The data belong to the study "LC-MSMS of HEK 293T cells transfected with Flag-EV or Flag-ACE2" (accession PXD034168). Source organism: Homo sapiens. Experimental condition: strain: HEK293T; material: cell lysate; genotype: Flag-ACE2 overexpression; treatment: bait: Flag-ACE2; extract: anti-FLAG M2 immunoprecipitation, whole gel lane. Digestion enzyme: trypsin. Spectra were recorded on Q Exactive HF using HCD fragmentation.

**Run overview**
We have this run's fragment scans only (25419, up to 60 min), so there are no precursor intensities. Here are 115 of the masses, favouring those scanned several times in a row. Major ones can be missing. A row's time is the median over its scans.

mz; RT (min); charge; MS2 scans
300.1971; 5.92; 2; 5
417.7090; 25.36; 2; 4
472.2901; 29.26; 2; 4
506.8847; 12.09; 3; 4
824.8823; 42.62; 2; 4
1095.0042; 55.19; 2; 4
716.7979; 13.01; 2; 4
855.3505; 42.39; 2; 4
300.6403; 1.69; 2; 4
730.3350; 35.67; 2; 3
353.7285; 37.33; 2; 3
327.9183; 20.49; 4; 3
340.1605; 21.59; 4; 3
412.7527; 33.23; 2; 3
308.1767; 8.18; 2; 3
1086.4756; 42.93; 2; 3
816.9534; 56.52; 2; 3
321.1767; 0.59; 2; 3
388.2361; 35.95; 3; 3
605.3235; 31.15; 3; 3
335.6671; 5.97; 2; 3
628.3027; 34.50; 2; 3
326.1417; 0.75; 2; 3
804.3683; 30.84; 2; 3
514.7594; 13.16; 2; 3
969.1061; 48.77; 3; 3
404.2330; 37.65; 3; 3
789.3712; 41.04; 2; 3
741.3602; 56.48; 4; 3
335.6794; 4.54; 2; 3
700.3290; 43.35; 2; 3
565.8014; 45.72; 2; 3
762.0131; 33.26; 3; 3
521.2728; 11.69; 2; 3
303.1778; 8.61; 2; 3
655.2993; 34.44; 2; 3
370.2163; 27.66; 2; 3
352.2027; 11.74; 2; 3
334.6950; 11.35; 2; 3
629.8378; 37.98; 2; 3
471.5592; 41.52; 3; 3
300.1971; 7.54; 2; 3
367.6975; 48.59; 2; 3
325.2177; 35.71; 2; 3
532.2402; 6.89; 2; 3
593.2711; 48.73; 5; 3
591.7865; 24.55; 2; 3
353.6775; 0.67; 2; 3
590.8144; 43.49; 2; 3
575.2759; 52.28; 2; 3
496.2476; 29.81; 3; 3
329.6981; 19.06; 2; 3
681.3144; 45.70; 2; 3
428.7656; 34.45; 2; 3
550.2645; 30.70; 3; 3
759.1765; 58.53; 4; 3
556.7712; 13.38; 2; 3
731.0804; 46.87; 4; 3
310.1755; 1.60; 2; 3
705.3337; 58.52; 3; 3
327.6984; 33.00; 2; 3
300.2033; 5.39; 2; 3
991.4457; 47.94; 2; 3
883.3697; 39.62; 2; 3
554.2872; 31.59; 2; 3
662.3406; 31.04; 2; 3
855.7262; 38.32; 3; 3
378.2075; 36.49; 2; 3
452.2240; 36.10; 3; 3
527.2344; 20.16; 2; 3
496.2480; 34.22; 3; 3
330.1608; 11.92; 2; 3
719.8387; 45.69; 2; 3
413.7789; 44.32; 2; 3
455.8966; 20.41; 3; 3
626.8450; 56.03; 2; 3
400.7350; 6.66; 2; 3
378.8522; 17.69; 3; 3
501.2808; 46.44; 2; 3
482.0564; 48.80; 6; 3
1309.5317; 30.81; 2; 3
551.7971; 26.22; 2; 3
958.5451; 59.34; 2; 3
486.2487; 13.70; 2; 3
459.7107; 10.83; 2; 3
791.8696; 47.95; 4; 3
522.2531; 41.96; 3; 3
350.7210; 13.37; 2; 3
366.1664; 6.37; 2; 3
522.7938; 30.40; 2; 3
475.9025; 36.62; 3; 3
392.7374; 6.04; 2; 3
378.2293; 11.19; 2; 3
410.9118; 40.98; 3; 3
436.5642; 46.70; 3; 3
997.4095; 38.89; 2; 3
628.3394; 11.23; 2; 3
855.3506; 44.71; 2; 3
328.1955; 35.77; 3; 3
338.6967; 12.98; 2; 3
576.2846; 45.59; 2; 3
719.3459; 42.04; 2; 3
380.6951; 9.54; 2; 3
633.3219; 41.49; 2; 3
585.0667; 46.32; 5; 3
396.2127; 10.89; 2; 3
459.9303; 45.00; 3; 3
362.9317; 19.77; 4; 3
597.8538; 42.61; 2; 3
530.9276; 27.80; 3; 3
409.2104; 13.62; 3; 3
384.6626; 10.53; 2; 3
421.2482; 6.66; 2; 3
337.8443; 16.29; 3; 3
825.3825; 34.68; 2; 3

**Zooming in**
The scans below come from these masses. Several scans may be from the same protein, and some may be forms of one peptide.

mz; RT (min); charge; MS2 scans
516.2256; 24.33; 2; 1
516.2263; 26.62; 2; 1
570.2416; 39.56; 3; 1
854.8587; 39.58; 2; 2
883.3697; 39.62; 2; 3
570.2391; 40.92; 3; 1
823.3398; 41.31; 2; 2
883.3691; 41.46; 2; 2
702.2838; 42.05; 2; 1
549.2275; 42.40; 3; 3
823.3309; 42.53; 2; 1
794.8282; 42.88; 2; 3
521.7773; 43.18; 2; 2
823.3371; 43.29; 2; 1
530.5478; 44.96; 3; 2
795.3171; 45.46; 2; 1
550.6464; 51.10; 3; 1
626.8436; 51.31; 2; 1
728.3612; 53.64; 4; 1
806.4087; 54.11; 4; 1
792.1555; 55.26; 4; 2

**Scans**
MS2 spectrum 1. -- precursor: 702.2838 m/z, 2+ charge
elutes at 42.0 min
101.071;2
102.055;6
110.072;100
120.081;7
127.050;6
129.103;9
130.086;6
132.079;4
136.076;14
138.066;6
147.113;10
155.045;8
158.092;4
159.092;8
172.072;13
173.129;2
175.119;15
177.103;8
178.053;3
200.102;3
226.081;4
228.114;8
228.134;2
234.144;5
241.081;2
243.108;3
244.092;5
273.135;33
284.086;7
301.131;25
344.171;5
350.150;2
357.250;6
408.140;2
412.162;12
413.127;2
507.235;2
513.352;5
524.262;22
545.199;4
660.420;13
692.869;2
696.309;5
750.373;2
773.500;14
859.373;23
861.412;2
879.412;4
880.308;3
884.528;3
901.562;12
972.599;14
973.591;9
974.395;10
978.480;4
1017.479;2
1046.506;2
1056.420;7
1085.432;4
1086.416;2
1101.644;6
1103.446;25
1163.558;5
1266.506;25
Putative IDs:
1. HYEDYGDYWR (confidence 0.99)
Protein: Angiotensin-converting enzyme 2 (ACE2, Q9BYF1)
Fragment annotation: imm E (102.055); imm H (110.072); imm Y (136.076); y1-NH3 (158.092); imm W (159.092); y1 (175.119); a2 (273.135); b2 (301.131); y2-NH3 (344.171); int YW (350.150); int YED (408.140); b3-H2O (412.162); y3-NH3 (507.235); y3 (524.262); b4 (545.199); y5 (696.309); y6 (859.373); b7 (880.308); y7 (974.395); y8-H2O (1085.432); y8-NH3 (1086.416); y8 (1103.446); y9 (1266.506)

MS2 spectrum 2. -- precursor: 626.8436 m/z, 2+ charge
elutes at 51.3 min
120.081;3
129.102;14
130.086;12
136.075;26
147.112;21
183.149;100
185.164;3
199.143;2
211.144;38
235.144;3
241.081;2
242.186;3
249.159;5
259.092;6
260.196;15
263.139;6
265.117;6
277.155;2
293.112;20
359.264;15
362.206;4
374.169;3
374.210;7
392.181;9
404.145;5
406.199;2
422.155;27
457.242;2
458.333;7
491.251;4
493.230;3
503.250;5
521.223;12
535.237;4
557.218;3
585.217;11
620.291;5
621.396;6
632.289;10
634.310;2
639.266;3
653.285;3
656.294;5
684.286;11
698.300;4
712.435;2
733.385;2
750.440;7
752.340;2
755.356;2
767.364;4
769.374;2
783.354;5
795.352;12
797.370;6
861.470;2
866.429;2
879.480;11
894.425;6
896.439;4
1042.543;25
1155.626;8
Putative IDs:
1. PLYEEYVVLK (confidence 0.99)
Protein: Angiotensin-converting enzyme 2 (ACE2, Q9BYF1)
Fragment annotation: y1-H2O (129.102); y1-NH3 (130.086); imm Y (136.075); y1 (147.112); a2 (183.149); int VV (199.143); b2 (211.144); int YV-CO (235.144); int EE-H2O (241.081); y2-H2O (242.186); int LY-CO (249.159); int EE (259.092); y2 (260.196); int YV (263.139); int YE-CO (265.117); int LY (277.155); int YE (293.112); y3 (359.264); int YVV (362.206); int EYV-H2O (374.169); b3 (374.210); int EYV (392.181); int YEE-H2O (404.145); int LYE (406.199); int YEE (422.155); y4 (458.333); int EYVV (491.251); b4 (503.250); int EEYV (521.223); int LYEE (535.237); int YEEY (585.217); y5 (621.396); b5 (632.289); y6 (750.440); a6 (767.364); b6 (795.352); y7-H2O (861.470); a7 (866.429); y7 (879.480); b7 (894.425); y8 (1042.543); y9 (1155.626)

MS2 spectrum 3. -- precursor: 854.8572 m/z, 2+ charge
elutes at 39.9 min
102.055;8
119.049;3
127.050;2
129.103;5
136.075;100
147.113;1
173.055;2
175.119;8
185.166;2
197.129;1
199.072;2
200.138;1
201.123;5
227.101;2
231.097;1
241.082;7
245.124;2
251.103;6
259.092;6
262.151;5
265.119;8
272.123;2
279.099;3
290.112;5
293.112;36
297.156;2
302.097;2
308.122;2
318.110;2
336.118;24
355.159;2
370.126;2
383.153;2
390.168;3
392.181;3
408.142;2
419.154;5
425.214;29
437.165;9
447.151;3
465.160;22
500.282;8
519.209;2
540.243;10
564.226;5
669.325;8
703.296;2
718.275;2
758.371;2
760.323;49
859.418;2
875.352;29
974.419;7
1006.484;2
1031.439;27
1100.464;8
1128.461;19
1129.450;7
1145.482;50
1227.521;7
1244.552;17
Putative IDs:
1. GDYEVNGVDGYDYSR (confidence 0.99)
Protein: Angiotensin-converting enzyme 2 (ACE2, Q9BYF1)
Fragment annotation: imm E (102.055); imm Y (136.075); b2 (173.055); y1 (175.119); y2-NH3 (245.124); int YS (251.103); y2 (262.151); int YE-CO (265.119); int GVD (272.123); int DY (279.099); int YE (293.112); a3 (308.122); b3-H2O (318.110); b3 (336.118); int YEV (392.181); int DYE (408.142); y3 (425.214); a4 (437.165); b4-H2O (447.151); b4 (465.160); y4 (540.243); b5 (564.226); y5 (703.296); y6 (760.323); y7 (875.352); y8 (974.419); y9 (1031.439); y10-NH3 (1128.461); y10 (1145.482); y11-NH3 (1227.521); y11 (1244.552)

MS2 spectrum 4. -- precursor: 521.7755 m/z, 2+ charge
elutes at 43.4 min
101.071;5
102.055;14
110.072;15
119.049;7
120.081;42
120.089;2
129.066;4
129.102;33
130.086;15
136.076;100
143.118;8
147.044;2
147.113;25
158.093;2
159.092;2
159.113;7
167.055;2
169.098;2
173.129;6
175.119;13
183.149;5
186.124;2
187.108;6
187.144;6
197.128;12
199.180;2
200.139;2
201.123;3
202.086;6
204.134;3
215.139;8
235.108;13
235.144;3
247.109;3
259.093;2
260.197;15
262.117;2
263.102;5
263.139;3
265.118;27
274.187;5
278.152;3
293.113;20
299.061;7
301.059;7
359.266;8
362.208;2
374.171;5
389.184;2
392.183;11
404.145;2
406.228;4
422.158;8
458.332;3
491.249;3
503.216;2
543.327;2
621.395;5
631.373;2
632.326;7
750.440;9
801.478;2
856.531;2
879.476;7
Against scan 2, this peptide measures about 210.14 Da lighter. Shared peaks include that scan's y1, y2, y3, y4, y5, y6 and y7. Moved by the same mass: scan 2's b4 to 293.113 (b2 here), b5 to 422.158 (b3 here).
Putative IDs:
1. YEEYVVLK (confidence 0.99)
Protein: Angiotensin-converting enzyme 2 (ACE2, Q9BYF1)
Fragment annotation: imm E (102.055); y1-H2O (129.102); y1-NH3 (130.086); imm Y (136.076); y1 (147.113); int YV-CO (235.144); int EE (259.093); y2 (260.197); int YV (263.139); a2 (265.118); b2 (293.113); y3 (359.266); int YVV (362.208); int EYV-H2O (374.171); int EYV (392.183); b3-H2O (404.145); b3 (422.158); y4 (458.332); int EYVV (491.249); y5 (621.395); y6 (750.440); y7 (879.476)

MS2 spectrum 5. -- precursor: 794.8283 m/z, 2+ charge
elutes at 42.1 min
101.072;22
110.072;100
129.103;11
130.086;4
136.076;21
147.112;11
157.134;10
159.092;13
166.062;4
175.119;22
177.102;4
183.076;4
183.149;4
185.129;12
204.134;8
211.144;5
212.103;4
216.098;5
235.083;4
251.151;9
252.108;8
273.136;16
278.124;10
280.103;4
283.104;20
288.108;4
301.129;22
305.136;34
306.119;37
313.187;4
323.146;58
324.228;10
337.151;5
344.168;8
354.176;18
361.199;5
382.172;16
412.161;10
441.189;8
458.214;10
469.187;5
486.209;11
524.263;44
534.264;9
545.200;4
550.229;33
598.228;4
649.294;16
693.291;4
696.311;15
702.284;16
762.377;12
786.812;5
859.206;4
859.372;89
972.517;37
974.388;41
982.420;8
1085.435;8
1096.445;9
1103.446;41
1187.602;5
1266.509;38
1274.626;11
Compared with scan 1, the neutral mass is about 185.09 Da heavier. The peaks in common include scan 1's y1, y3, y5, y6, y8 and y9. Moved by the same mass: that scan's b2 to 486.209 (b4 here).
Putative IDs:
1. ANHYEDYGDYWR (confidence 0.99)
Protein: Angiotensin-converting enzyme 2 (ACE2, Q9BYF1)
Fragment annotation: imm H (110.072); imm Y (136.076); imm W (159.092); y1 (175.119); int NH (252.108); int HY-CO (273.136); int HY (301.129); b3-H2O (305.136); b3-NH3 (306.119); b3 (323.146); y2-NH3 (344.168); y2 (361.199); a4 (458.214); b4-NH3 (469.187); b4 (486.209); y3 (524.263); int HYED (545.200); b5-NH3 (598.228); y5 (696.311); y10²⁺ (702.284); y6 (859.372); y8-H2O (1085.435); y8 (1103.446); y9 (1266.509)

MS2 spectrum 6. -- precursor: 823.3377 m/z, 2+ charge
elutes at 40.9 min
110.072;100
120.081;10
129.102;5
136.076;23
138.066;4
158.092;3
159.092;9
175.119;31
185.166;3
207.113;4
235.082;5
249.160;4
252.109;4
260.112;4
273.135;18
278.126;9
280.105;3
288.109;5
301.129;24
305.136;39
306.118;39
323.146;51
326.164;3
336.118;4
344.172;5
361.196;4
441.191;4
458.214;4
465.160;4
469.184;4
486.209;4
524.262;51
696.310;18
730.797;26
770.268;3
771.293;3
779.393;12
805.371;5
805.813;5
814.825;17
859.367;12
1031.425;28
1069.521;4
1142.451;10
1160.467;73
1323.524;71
Compared with scan 5, this peptide measures about 57.02 Da heavier. Shared peaks include scan 5's b3, b4, y1, y2, y3, y5 and y6. Moved by the same mass, divided by the ion's charge: that scan's y8 to 1160.467, y9 to 1323.524, y10²⁺ to 730.797.
Putative IDs:
1. ANHYED[Carbamidomethyl]YGDYWR (confidence 0.75)
Protein: Angiotensin-converting enzyme 2 (ACE2, Q9BYF1), if the peptide is right
Fragment annotation: imm H (110.072); imm Y (136.076); a2 (158.092); imm W (159.092); y1 (175.119); int NH (252.109); int HY-CO (273.135); int HY (301.129); b3-H2O (305.136); b3-NH3 (306.118); b3 (323.146); int D[Carbamidomethyl]Y (336.118); y2-NH3 (344.172); y2 (361.196); a4 (458.214); int YED[Carbamidomethyl] (465.160); b4-NH3 (469.184); b4 (486.209); y3 (524.262); y5 (696.310); y10²⁺ (730.797); b6-NH3 (770.268); p-NH3²⁺ (814.825); y6 (859.367); y7 (1031.425); y8-H2O (1142.451); y8 (1160.467); y9 (1323.524)

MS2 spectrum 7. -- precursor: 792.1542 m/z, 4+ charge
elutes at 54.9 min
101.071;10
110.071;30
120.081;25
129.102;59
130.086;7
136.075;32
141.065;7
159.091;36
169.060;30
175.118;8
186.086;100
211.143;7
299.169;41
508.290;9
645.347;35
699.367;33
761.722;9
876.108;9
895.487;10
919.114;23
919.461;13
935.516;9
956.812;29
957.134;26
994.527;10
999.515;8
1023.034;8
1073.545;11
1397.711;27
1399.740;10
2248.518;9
Putative IDs:
1. GQLIEDVEHTFEEIKPLYEHLHAYVR (confidence 0.90)
Protein: Angiotensin-converting enzyme 2 (ACE2, Q9BYF1)
Fragment annotation: imm Q (101.071); imm H (110.071); imm F (120.081); imm Y (136.075); b2-NH3 (169.060); y1 (175.118); b2 (186.086); int PL (211.143); b3 (299.169); y4 (508.290); y5 (645.347); y11²⁺ (699.367); y7 (895.487); y11 (1397.711)

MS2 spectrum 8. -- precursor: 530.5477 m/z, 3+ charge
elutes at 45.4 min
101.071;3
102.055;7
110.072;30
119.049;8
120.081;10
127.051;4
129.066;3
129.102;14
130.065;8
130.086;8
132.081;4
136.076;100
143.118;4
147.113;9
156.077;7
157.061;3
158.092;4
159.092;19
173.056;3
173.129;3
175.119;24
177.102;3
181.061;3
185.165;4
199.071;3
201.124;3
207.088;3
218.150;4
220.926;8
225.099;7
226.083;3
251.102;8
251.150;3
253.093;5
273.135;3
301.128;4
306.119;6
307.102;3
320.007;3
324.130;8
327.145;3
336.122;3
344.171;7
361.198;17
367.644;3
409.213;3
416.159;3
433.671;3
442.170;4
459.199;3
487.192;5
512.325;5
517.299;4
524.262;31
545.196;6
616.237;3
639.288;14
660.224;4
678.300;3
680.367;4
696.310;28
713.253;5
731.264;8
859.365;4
Relative to scan 5, the neutral mass is about 0.98 Da heavier. The peaks in common include that scan's y1, y2, y3 and y5. Moved by the same mass: that scan's b3 to 324.130, b4 to 487.192.
Putative IDs:
1. AN[Deamidated]HYEDYGDYWR (confidence 0.95)
Protein: Angiotensin-converting enzyme 2 (ACE2, Q9BYF1)
Fragment annotation: imm E (102.055); imm H (110.072); imm Y (136.076); y1-NH3 (158.092); imm W (159.092); int GD (173.056); y1 (175.119); int N[Deamidated]H-CO (225.099); int N[Deamidated]H (253.093); int HY-CO (273.135); int HY (301.128); b3-H2O (306.119); b3-NH3 (307.102); b3 (324.130); int DYG (336.122); y2-NH3 (344.171); y2 (361.198); int N[Deamidated]HY (416.159); a4 (459.199); b4 (487.192); y3 (524.262); int N[Deamidated]HYE (545.196); b5 (616.237); y4 (639.288); y5-H2O (678.300); y5 (696.310); b6-H2O (713.253); b6 (731.264)

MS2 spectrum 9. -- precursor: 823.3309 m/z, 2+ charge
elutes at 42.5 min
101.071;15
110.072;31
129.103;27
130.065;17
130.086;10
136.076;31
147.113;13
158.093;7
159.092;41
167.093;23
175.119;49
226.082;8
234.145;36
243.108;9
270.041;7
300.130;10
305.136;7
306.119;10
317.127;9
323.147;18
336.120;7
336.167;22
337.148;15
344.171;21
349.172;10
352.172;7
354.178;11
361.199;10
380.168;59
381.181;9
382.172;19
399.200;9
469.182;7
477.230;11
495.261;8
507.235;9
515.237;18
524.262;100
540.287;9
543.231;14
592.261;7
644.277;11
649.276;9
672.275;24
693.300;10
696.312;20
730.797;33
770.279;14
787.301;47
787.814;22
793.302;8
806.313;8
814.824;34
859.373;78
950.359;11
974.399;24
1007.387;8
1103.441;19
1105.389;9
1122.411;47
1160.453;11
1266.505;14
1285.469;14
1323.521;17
Putative IDs:
1. ANH[Carbamidomethyl]YEDYGDYWR (confidence 0.30)
2. [Carbamidomethyl]-ANHYEDYGDYWR (confidence 0.05)
Protein: Angiotensin-converting enzyme 2 (ACE2, Q9BYF1), if the peptide is right
Fragment annotation under the best match: imm H (110.072); imm Y (136.076); a2 (158.093); imm W (159.092); y1 (175.119); int DYG (336.120); y2-NH3 (344.171); a3 (352.172); y2 (361.199); b3 (380.168); y3-NH3 (507.235); a4 (515.237); y3 (524.262); b4 (543.231); a5 (644.277); b5 (672.275); y5 (696.312); y10²⁺ (730.797); b6-NH3 (770.279); b6 (787.301); y11²⁺ (787.814); p-NH3²⁺ (814.824); y6 (859.373); b7 (950.359); y7 (974.399); b8 (1007.387); y8 (1103.441); b9-NH3 (1105.389); b9 (1122.411); y9 (1266.505); b10 (1285.469)

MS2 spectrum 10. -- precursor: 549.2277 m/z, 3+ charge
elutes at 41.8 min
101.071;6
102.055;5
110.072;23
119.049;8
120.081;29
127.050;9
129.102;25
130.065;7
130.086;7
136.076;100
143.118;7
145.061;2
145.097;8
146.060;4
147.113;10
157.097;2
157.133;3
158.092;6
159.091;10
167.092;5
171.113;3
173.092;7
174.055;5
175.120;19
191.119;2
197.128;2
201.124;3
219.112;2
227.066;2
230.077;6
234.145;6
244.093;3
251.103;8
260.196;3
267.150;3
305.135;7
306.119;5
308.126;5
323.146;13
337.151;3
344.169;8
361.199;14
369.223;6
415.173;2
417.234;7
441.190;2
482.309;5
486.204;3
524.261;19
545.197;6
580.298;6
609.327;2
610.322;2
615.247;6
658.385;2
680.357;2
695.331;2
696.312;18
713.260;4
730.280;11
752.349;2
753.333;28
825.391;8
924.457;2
Against scan 5, this peptide measures about 57.02 Da heavier. Recurring here: that scan's b3, b4, y1, y2 and y3. Shifted by that mass: scan 5's y5 to 753.333.
Putative IDs:
1. ANHYEDYGD[Carbamidomethyl]YWR (confidence 0.90)
Protein: Angiotensin-converting enzyme 2 (ACE2, Q9BYF1)
Fragment annotation: imm E (102.055); imm H (110.072); imm Y (136.076); a2 (158.092); imm W (159.091); y1 (175.120); int GD[Carbamidomethyl] (230.077); b3-H2O (305.135); b3-NH3 (306.119); b5²⁺ (308.126); b3 (323.146); y2-NH3 (344.169); y2 (361.199); int NHY (415.173); b4 (486.204); y3 (524.261); int HYED (545.197); b5 (615.247); y4 (696.312); b6-NH3 (713.260); b6 (730.280); y5 (753.333)

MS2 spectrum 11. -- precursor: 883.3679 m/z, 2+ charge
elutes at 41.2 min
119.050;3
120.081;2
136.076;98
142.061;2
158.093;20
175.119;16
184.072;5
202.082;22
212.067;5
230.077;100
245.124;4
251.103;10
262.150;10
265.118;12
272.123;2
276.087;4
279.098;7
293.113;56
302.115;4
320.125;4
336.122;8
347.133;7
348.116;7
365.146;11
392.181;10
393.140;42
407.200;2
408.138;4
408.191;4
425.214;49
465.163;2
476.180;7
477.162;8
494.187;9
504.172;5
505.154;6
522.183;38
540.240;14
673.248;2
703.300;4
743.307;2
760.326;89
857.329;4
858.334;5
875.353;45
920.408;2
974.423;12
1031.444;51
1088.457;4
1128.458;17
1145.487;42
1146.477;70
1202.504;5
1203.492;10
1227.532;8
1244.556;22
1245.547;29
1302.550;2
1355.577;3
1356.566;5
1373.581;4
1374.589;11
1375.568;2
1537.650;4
Compared with scan 3, the neutral mass is about 57.02 Da heavier. The peaks in common include that scan's y4, y5, y6, y7, y8, y9, y10 and y11. Shifted by that mass: that scan's b2 to 230.077, b3 to 393.140, b4 to 522.183.
Putative IDs:
1. [Carbamidomethyl]-GDYEVNGVDGYDYSR (confidence 0.65)
2. GD[Carbamidomethyl]YEVNGVDGYDYSR (confidence 0.10)
Protein: Angiotensin-converting enzyme 2 (ACE2, Q9BYF1), if the peptide is right
Fragment annotation under the best match: imm Y (136.076); y1-NH3 (158.093); y1 (175.119); a2 (202.082); b2-H2O (212.067); b2 (230.077); y2-NH3 (245.124); int YS (251.103); y2 (262.150); int YE-CO (265.118); int GVD (272.123); int DY (279.098); int YE (293.113); a3 (365.146); int YEV (392.181); b3 (393.140); y3-H2O (407.200); int DYE (408.138); y3-NH3 (408.191); y3 (425.214); a4 (494.187); b4-H2O (504.172); b4 (522.183); y4 (540.240); y5 (703.300); y6-NH3 (743.307); y6 (760.326); y7-NH3 (858.334); y7 (875.353); y8 (974.423); y9 (1031.444); y10-NH3 (1128.458); y10 (1145.487); y11-NH3 (1227.532); y11 (1244.556); y12-H2O (1355.577); y12-NH3 (1356.566)

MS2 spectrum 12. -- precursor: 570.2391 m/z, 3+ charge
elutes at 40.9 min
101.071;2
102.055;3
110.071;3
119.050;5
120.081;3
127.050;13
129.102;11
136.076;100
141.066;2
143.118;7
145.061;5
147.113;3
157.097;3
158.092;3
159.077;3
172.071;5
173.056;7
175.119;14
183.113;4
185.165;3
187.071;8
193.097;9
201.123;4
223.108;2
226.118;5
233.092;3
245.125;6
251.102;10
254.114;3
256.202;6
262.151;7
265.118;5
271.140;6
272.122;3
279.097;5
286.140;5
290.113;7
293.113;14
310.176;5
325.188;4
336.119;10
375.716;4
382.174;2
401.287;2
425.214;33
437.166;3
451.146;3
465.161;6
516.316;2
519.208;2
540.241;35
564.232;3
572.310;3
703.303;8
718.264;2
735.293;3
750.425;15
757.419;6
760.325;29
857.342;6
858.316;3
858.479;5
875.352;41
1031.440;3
The same neutral mass as scan 3, at another charge. Recurring here: that scan's y1, y2, y3, y4, y5, y6, y7 and y9.
Putative IDs:
1. GDYEVNGVDGYDYSR (confidence 0.99)
Protein: Angiotensin-converting enzyme 2 (ACE2, Q9BYF1)
Fragment annotation: imm E (102.055); int GV-CO (129.102); imm Y (136.076); a2 (145.061); int GV (157.097); y1-NH3 (158.092); int NG (172.071); b2 (173.056); y1 (175.119); int YS-CO (223.108); int YS-H2O (233.092); y2-NH3 (245.125); int YS (251.102); y2 (262.151); int YE-CO (265.118); int VNG (271.140); int GVD (272.122); int DY (279.097); int YE (293.113); b3 (336.119); y3 (425.214); a4 (437.166); int DGYD (451.146); b4 (465.161); y4 (540.241); b5 (564.232); y5 (703.303); b7-NH3 (718.264); b7 (735.293); y6 (760.325); y7-H2O (857.342); y7 (875.352); y9 (1031.440)

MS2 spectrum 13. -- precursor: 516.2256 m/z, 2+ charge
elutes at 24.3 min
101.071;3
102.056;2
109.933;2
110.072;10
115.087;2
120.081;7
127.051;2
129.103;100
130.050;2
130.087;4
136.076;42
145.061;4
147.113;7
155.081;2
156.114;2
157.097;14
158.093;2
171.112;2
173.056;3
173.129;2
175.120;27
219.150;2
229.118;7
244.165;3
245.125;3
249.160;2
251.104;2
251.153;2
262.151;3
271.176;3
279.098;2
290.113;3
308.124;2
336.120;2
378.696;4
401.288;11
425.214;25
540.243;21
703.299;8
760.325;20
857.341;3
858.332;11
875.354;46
Against scan 12, this peptide measures about 677.26 Da lighter. Shared peaks include scan 12's y1, y2, y3, y4, y5, y6 and y7.
Putative IDs:
1. GVDGYDYSR (confidence 0.99)
Protein: Angiotensin-converting enzyme 2 (ACE2, Q9BYF1)
Fragment annotation: a2 (129.103); imm Y (136.076); int DG-CO (145.061); b2 (157.097); y1-NH3 (158.093); int DG (173.056); y1 (175.120); y2-NH3 (245.125); int YS (251.104); y2 (262.151); int YD (279.098); int DGY (336.120); y3 (425.214); y4 (540.243); y5 (703.299); y6 (760.325); b8 (857.341); y7-NH3 (858.332); y7 (875.354)

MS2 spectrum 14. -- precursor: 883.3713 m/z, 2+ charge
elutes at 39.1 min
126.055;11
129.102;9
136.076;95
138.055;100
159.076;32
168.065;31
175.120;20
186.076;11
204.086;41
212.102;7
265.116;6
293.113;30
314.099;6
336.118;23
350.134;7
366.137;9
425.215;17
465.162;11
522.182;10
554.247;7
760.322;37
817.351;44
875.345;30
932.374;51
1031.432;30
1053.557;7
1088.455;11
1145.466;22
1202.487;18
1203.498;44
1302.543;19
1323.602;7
Putative IDs:
1. GDYEVNGVDGYD[Carbamidomethyl]YSR (confidence 0.40)
2. GDYEVNGVD[Carbamidomethyl]GYDYSR (confidence 0.30)
Protein: Angiotensin-converting enzyme 2 (ACE2, Q9BYF1), if the peptide is right
Fragment annotation under the best match: imm Y (136.076); y1 (175.120); int YE-CO (265.116); int YE (293.113); b3 (336.118); y3 (425.215); b4 (465.162); y5 (760.322); y6 (817.351); y7 (932.374); y8 (1031.432); y9 (1088.455); y10 (1202.487)

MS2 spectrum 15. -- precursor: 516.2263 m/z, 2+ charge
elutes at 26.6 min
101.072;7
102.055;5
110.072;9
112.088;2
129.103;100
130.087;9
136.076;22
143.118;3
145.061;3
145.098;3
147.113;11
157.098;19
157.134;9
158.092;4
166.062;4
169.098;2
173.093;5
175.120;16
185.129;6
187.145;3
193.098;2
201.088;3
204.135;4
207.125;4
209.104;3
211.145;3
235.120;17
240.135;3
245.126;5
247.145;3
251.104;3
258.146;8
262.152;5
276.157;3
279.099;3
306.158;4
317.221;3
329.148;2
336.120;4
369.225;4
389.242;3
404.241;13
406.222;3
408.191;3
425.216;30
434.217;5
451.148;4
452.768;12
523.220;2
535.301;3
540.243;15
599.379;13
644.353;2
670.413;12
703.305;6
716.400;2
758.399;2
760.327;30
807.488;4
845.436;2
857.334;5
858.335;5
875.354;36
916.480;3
Same precursor as scan 13, but 2 min later. The peaks in common include that scan's b8, y1, y2, y3, y4, y5, y6 and y7.
Putative IDs:
1. GVDGYDYSR (confidence 0.99)
Protein: Angiotensin-converting enzyme 2 (ACE2, Q9BYF1)
Fragment annotation: imm R-NH3 (112.088); a2 (129.103); imm Y (136.076); b2 (157.098); y1-NH3 (158.092); y1 (175.120); y2-NH3 (245.126); int YS (251.104); y2 (262.152); int YD (279.099); b4 (329.148); int DGY (336.120); y3-NH3 (408.191); y3 (425.216); int DGYD (451.148); y4-NH3 (523.220); y4 (540.243); y5 (703.305); y6 (760.327); b8 (857.334); y7-NH3 (858.335); y7 (875.354)

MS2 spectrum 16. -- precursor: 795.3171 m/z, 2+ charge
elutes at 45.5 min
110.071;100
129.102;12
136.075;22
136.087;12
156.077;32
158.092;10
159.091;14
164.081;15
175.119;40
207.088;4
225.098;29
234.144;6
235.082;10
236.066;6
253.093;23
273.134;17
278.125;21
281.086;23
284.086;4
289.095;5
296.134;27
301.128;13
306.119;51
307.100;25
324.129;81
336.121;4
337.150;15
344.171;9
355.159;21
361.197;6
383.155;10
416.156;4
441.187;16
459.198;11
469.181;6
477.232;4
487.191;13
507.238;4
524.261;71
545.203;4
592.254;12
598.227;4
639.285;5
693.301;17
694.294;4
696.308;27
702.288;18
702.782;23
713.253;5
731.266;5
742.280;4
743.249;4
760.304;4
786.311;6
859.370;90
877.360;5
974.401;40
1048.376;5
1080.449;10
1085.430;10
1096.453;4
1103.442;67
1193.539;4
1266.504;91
Same neutral mass as scan 8, in a different charge state and at about the same time. Recurring here: scan 8's b3, b4, b6, y1, y2, y3, y4 and y5.
Putative IDs:
1. AN[Deamidated]HYEDYGDYWR (confidence 0.95)
Protein: Angiotensin-converting enzyme 2 (ACE2, Q9BYF1)
Fragment annotation: imm H (110.071); imm Y (136.075); y1-NH3 (158.092); imm W (159.091); y1 (175.119); int N[Deamidated]H-CO (225.098); int N[Deamidated]H (253.093); int HY-CO (273.134); a3 (296.134); int HY (301.128); b3-H2O (306.119); b3-NH3 (307.100); b3 (324.129); int DYG (336.121); y2-NH3 (344.171); y2 (361.197); int N[Deamidated]HY (416.156); a4 (459.198); b4-H2O (469.181); b4 (487.191); y3-NH3 (507.238); y3 (524.261); b5-H2O (598.227); y4 (639.285); y5 (696.308); y10²⁺ (702.288); b6-H2O (713.253); b6 (731.266); p-H2O²⁺ (786.311); y6 (859.370); y7 (974.401); y8-H2O (1085.430); y8 (1103.442); y9 (1266.504)

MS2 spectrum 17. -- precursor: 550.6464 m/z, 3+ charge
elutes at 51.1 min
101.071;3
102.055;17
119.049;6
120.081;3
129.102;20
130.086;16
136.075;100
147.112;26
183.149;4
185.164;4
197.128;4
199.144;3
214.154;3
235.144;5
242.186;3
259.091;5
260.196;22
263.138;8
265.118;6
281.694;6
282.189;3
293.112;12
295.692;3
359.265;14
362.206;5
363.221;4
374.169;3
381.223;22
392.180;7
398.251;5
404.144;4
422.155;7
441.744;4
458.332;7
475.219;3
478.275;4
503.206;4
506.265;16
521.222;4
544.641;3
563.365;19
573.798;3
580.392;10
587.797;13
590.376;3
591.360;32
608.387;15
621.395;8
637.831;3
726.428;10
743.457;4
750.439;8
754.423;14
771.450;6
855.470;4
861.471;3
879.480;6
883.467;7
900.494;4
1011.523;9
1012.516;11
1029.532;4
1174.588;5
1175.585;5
Against scan 2, this peptide measures about 397.24 Da heavier. Shared peaks include scan 2's y1, y2, y3, y4, y5, y6 and y7. Moved by the same mass: scan 2's b2 to 608.387 (b5 here), b3 to 771.450 (b6 here), b4 to 900.494 (b7 here), b5 to 1029.532 (b8 here).
Putative IDs:
1. QLRPLYEEYVVLK (confidence 0.99)
Protein: Angiotensin-converting enzyme 2 (ACE2, Q9BYF1)
Fragment annotation: a1 (101.071); imm E (102.055); y1-H2O (129.102); y1-NH3 (130.086); imm Y (136.075); y1 (147.112); int VV (199.144); a2 (214.154); int YV-CO (235.144); y2-H2O (242.186); int EE (259.091); y2 (260.196); int YV (263.138); int YE-CO (265.118); int YE (293.112); b5-H2O²⁺ (295.692); y3 (359.265); int YVV (362.206); int EYV-H2O (374.169); b3-NH3 (381.223); int EYV (392.180); b3 (398.251); int YEE-H2O (404.144); int YEE (422.155); b7-H2O²⁺ (441.744); y4 (458.332); b4-NH3 (478.275); b8-H2O²⁺ (506.265); int EEYV (521.222); p-H2O³⁺ (544.641); a5 (580.392); b9-H2O²⁺ (587.797); b5-H2O (590.376); b5-NH3 (591.360); b5 (608.387); y5 (621.395); a6 (743.457); y6 (750.439); b6-NH3 (754.423); b6 (771.450); y7-H2O (861.471); y7 (879.480); b7-NH3 (883.467); b7 (900.494); b8-H2O (1011.523); b8-NH3 (1012.516); b8 (1029.532); b9-H2O (1174.588); b9-H2O iso1 (1175.585)

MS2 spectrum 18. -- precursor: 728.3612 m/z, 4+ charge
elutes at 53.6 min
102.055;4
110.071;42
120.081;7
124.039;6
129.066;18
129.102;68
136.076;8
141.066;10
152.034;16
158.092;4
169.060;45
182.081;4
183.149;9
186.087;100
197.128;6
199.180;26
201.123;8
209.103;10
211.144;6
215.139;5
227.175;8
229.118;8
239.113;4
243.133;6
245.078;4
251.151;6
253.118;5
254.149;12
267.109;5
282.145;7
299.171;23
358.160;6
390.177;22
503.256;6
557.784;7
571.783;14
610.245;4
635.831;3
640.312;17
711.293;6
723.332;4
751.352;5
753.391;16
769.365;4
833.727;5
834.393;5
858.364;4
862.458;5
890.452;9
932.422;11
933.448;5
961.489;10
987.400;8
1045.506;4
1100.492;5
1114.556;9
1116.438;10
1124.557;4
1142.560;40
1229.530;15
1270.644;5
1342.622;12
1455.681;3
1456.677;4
Relative to scan 7, this peptide measures about 255.17 Da lighter. Shared peaks include scan 7's b2 and b3. Shifted by that mass, divided by the ion's charge: scan 7's y4 to 253.118 (y2 here), y5 to 390.177 (y3 here), y7 to 640.312 (y5 here), y11 to 1142.560 (y9 here), y11²⁺ to 571.783 (y9²⁺ here).
Putative IDs:
1. GQLIEDVEHTFEEIKPLYEHLHAY (confidence 0.99)
Protein: Angiotensin-converting enzyme 2 (ACE2, Q9BYF1)
Fragment annotation: imm E (102.055); imm H (110.071); imm F (120.081); imm Y (136.076); a2 (158.092); b2-NH3 (169.060); y1 (182.081); int PL-CO (183.149); b2 (186.087); int LI-CO (199.180); int VE-CO (201.123); int HA (209.103); int PL (211.144); int IE-CO (215.139); int LI (227.175); int VE (229.118); int HT (239.113); int IE (243.133); int ED (245.078); int HL (251.151); y2 (253.118); int EH (267.109); b3-NH3 (282.145); b3 (299.171); int IED (358.160); y3 (390.177); y4 (503.256); y9²⁺ (571.783); y10²⁺ (635.831); y5 (640.312); y6-H2O (751.352); int PLYEHL (753.391); y6 (769.365); y20³⁺ (833.727); y7 (932.422); y8 (1045.506); y9-H2O (1124.557); y9 (1142.560); y10 (1270.644)

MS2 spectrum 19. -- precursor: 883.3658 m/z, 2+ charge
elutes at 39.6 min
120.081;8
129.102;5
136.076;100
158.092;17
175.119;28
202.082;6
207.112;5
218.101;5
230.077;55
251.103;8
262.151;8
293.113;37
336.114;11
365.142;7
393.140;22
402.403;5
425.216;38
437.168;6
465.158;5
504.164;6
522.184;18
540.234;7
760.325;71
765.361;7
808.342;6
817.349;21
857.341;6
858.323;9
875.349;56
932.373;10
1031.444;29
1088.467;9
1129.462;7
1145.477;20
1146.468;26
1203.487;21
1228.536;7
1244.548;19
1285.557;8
Against scan 3, this peptide measures about 57.02 Da heavier. Recurring here: that scan's y2, y3, y4, y6, y7, y9, y10 and y11. Shifted by that mass: that scan's b2 to 230.077, b3 to 393.140, b4 to 522.184.
Putative IDs:
1. [Carbamidomethyl]-GDYEVNGVDGYDYSR (confidence 0.65)
2. GD[Carbamidomethyl]YEVNGVDGYDYSR (confidence 0.10)
Protein: Angiotensin-converting enzyme 2 (ACE2, Q9BYF1), if the peptide is right
Fragment annotation under the best match: imm Y (136.076); y1-NH3 (158.092); y1 (175.119); a2 (202.082); b2 (230.077); int YS (251.103); y2 (262.151); int YE (293.113); a3 (365.142); b3 (393.140); y3 (425.216); b4-H2O (504.164); b4 (522.184); y4 (540.234); y6 (760.325); y14-H2O²⁺ (817.349); y7-H2O (857.341); y7-NH3 (858.323); y7 (875.349); y9 (1031.444); y10 (1145.477); y11 (1244.548)

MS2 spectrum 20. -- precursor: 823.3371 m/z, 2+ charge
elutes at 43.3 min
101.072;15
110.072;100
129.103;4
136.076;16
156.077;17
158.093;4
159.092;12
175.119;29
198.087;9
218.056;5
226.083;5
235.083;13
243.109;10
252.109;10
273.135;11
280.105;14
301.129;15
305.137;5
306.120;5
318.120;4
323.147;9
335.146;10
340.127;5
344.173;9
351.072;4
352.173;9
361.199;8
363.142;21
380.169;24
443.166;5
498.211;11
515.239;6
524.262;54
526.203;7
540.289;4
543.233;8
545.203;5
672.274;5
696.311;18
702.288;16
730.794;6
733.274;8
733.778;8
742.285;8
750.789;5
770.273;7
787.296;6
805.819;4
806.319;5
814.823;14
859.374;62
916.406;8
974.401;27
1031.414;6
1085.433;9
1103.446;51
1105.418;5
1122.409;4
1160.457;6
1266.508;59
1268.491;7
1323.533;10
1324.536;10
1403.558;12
Same neutral mass as scan 10, in a different charge state. A modification may sit on another residue here, which would move the fragments between the two sites. Shared peaks include that scan's y1, y2 and y3.
Putative IDs:
1. [Carbamidomethyl]-ANHYEDYGDYWR (confidence 0.70)
Protein: Angiotensin-converting enzyme 2 (ACE2, Q9BYF1), if the peptide is right
Fragment annotation: a1 (101.072); imm H (110.072); imm Y (136.076); y1-NH3 (158.093); imm W (159.092); y1 (175.119); b2-NH3 (226.083); b2 (243.109); int NH (252.109); int HY-CO (273.135); int HY (301.129); y2-NH3 (344.173); a3 (352.173); y2 (361.199); b3-NH3 (363.142); b3 (380.169); a4 (515.239); y3 (524.262); b4-NH3 (526.203); b4 (543.233); int HYED (545.203); b5 (672.274); y5 (696.311); y10²⁺ (702.288); y11-NH3²⁺ (750.789); b6-NH3 (770.273); b6 (787.296); p-NH3²⁺ (814.823); y6 (859.374); y7 (974.401); y8-H2O (1085.433); y8 (1103.446); b9 (1122.409); y9 (1266.508); y10 (1403.558)

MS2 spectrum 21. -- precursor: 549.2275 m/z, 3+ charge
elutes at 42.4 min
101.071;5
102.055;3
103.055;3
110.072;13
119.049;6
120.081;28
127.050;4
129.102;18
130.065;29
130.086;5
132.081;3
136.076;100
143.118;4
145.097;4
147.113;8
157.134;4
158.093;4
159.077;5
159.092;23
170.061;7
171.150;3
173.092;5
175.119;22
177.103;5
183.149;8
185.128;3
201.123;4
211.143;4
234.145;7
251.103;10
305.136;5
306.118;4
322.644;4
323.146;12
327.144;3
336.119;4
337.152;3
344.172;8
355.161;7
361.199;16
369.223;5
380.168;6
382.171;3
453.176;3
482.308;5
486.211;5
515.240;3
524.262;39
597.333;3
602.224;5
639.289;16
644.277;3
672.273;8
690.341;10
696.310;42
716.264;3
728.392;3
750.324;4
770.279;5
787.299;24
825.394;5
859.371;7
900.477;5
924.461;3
The same precursor as scan 10. A modification may sit on another residue here, which would move the fragments between the two sites. Recurring here: that scan's b3, b4, y1, y2 and y3.
Putative IDs:
1. ANHYE[Carbamidomethyl]DYGDYWR (confidence 0.70)
Protein: Angiotensin-converting enzyme 2 (ACE2, Q9BYF1), if the peptide is right
Fragment annotation: imm H (110.072); imm Y (136.076); a2 (158.093); imm W (159.092); y1 (175.119); b3-H2O (305.136); b3-NH3 (306.118); b3 (323.146); int DYG (336.119); y2-NH3 (344.172); y2 (361.199); b4 (486.211); y3 (524.262); int HYE[Carbamidomethyl]D (602.224); y4 (639.289); a5 (644.277); b5 (672.273); y5 (696.310); b6-NH3 (770.279); b6 (787.299); y6 (859.371)

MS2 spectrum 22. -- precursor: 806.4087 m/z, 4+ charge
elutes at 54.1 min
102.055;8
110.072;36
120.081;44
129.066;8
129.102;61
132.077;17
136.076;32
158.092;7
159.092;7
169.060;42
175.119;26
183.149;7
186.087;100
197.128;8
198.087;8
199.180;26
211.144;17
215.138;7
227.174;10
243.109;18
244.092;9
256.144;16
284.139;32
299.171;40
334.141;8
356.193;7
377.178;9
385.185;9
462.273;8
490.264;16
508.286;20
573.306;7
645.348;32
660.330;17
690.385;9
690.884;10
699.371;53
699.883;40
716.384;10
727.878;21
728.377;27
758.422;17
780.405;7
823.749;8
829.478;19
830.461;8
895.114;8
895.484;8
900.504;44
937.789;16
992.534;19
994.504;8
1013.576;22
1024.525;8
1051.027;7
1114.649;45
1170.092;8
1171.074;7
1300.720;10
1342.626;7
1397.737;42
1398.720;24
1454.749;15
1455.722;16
Putative IDs:
1. GQLIEDVEH[Carbamidomethyl]TFEEIKPLYEHLHAYVR (confidence 0.10)
2. GQLIEDVEHTFEEIK[Carbamidomethyl]PLYEHLHAYVR (confidence 0.10)
3. GQLIEDVEHTFE[Carbamidomethyl]EIKPLYEHLHAYVR (confidence 0.05)
4. GQLIEDVEHTFEE[Carbamidomethyl]IKPLYEHLHAYVR (confidence 0.05)
Protein: Angiotensin-converting enzyme 2 (ACE2, Q9BYF1), if the peptide is right
Fragment annotation under the best match: imm E (102.055); imm H (110.072); imm F (120.081); imm Y (136.076); a2 (158.092); b2-NH3 (169.060); y1 (175.119); int PL-CO (183.149); b2 (186.087); int LI-CO (199.180); int PL (211.144); int LI (227.174); b3 (299.171); y4 (508.286); y5 (645.348); y11²⁺ (699.371); y6 (758.422); y18³⁺ (780.405); y7 (895.484); y22³⁺ (937.789); y8 (1024.525); y18²⁺ (1170.092); y11 (1397.737)

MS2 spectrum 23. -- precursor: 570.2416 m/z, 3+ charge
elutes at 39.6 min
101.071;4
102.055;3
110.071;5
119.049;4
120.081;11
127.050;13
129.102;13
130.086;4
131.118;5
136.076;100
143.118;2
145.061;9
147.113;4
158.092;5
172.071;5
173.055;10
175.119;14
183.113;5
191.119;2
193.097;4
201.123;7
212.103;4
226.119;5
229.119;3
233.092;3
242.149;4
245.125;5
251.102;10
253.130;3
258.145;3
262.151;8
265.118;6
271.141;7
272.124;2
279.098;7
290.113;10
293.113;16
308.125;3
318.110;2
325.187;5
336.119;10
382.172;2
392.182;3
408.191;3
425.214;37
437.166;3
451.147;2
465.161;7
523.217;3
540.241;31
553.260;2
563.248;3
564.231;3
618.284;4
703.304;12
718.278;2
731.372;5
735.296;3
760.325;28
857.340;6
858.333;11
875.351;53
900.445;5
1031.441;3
The same neutral mass as scan 3, in a different charge state and at about the same time. Recurring here: scan 3's y1, y2, y3, y4, y5, y6, y7 and y9.
Putative IDs:
1. GDYEVNGVDGYDYSR (confidence 0.99)
Protein: Angiotensin-converting enzyme 2 (ACE2, Q9BYF1)
Fragment annotation: imm E (102.055); imm Y (136.076); a2 (145.061); y1-NH3 (158.092); int NG (172.071); b2 (173.055); y1 (175.119); int EV-CO (201.123); int EV (229.119); int YS-H2O (233.092); y2-NH3 (245.125); int YS (251.102); y2 (262.151); int YE-CO (265.118); int VNG (271.141); int GVD (272.124); int DY (279.098); int YE (293.113); a3 (308.125); b3-H2O (318.110); b3 (336.119); int YEV (392.182); y3-NH3 (408.191); y3 (425.214); a4 (437.166); int DGYD (451.147); b4 (465.161); y4-NH3 (523.217); y4 (540.241); b5 (564.231); y5 (703.304); b7 (735.296); y6 (760.325); y7-H2O (857.340); y7-NH3 (858.333); y7 (875.351); y9 (1031.441)

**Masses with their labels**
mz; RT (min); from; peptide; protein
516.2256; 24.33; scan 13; GVDGYDYSR; ACE2
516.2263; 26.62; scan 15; GVDGYDYSR; ACE2
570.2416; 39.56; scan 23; GDYEVNGVDGYDYSR; ACE2
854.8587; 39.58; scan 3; GDYEVNGVDGYDYSR; ACE2
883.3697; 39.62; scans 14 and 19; [Carbamidomethyl]-GDYEVNGVDGYDYSR (uncertain); ACE2, if the peptide is right
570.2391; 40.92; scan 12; GDYEVNGVDGYDYSR; ACE2
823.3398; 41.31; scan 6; ANHYED[Carbamidomethyl]YGDYWR (uncertain); ACE2, if the peptide is right
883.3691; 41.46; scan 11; [Carbamidomethyl]-GDYEVNGVDGYDYSR (uncertain); ACE2, if the peptide is right
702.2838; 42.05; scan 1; HYEDYGDYWR; ACE2
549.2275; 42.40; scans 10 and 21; ANHYEDYGD[Carbamidomethyl]YWR; ACE2
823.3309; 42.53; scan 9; ANH[Carbamidomethyl]YEDYGDYWR (only a guess); ACE2, if the peptide is right
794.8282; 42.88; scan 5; ANHYEDYGDYWR; ACE2
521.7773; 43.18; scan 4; YEEYVVLK; ACE2
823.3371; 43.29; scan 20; [Carbamidomethyl]-ANHYEDYGDYWR (uncertain); ACE2, if the peptide is right
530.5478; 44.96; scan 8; AN[Deamidated]HYEDYGDYWR; ACE2
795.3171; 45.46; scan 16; AN[Deamidated]HYEDYGDYWR; ACE2
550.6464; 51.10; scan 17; QLRPLYEEYVVLK; ACE2
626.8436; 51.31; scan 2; PLYEEYVVLK; ACE2
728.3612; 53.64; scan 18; GQLIEDVEHTFEEIKPLYEHLHAY; ACE2
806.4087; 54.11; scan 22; GQLIEDVEH[Carbamidomethyl]TFEEIKPLYEHLHAYVR (only a guess); ACE2, if the peptide is right
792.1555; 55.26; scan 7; GQLIEDVEHTFEEIKPLYEHLHAYVR; ACE2

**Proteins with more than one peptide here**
- Scans 1, 2, 3, 4, 5, 7, 8, 10, 12, 13, 15, 16, 17, 18 and 23: 9 peptides of Angiotensin-converting enzyme 2 (ACE2, Q9BYF1). These scans cover residues 175-187 and 193-245 of its 805 residues. Scans 6, 9, 11, 14, 19, 20, 21 and 22 may belong here too.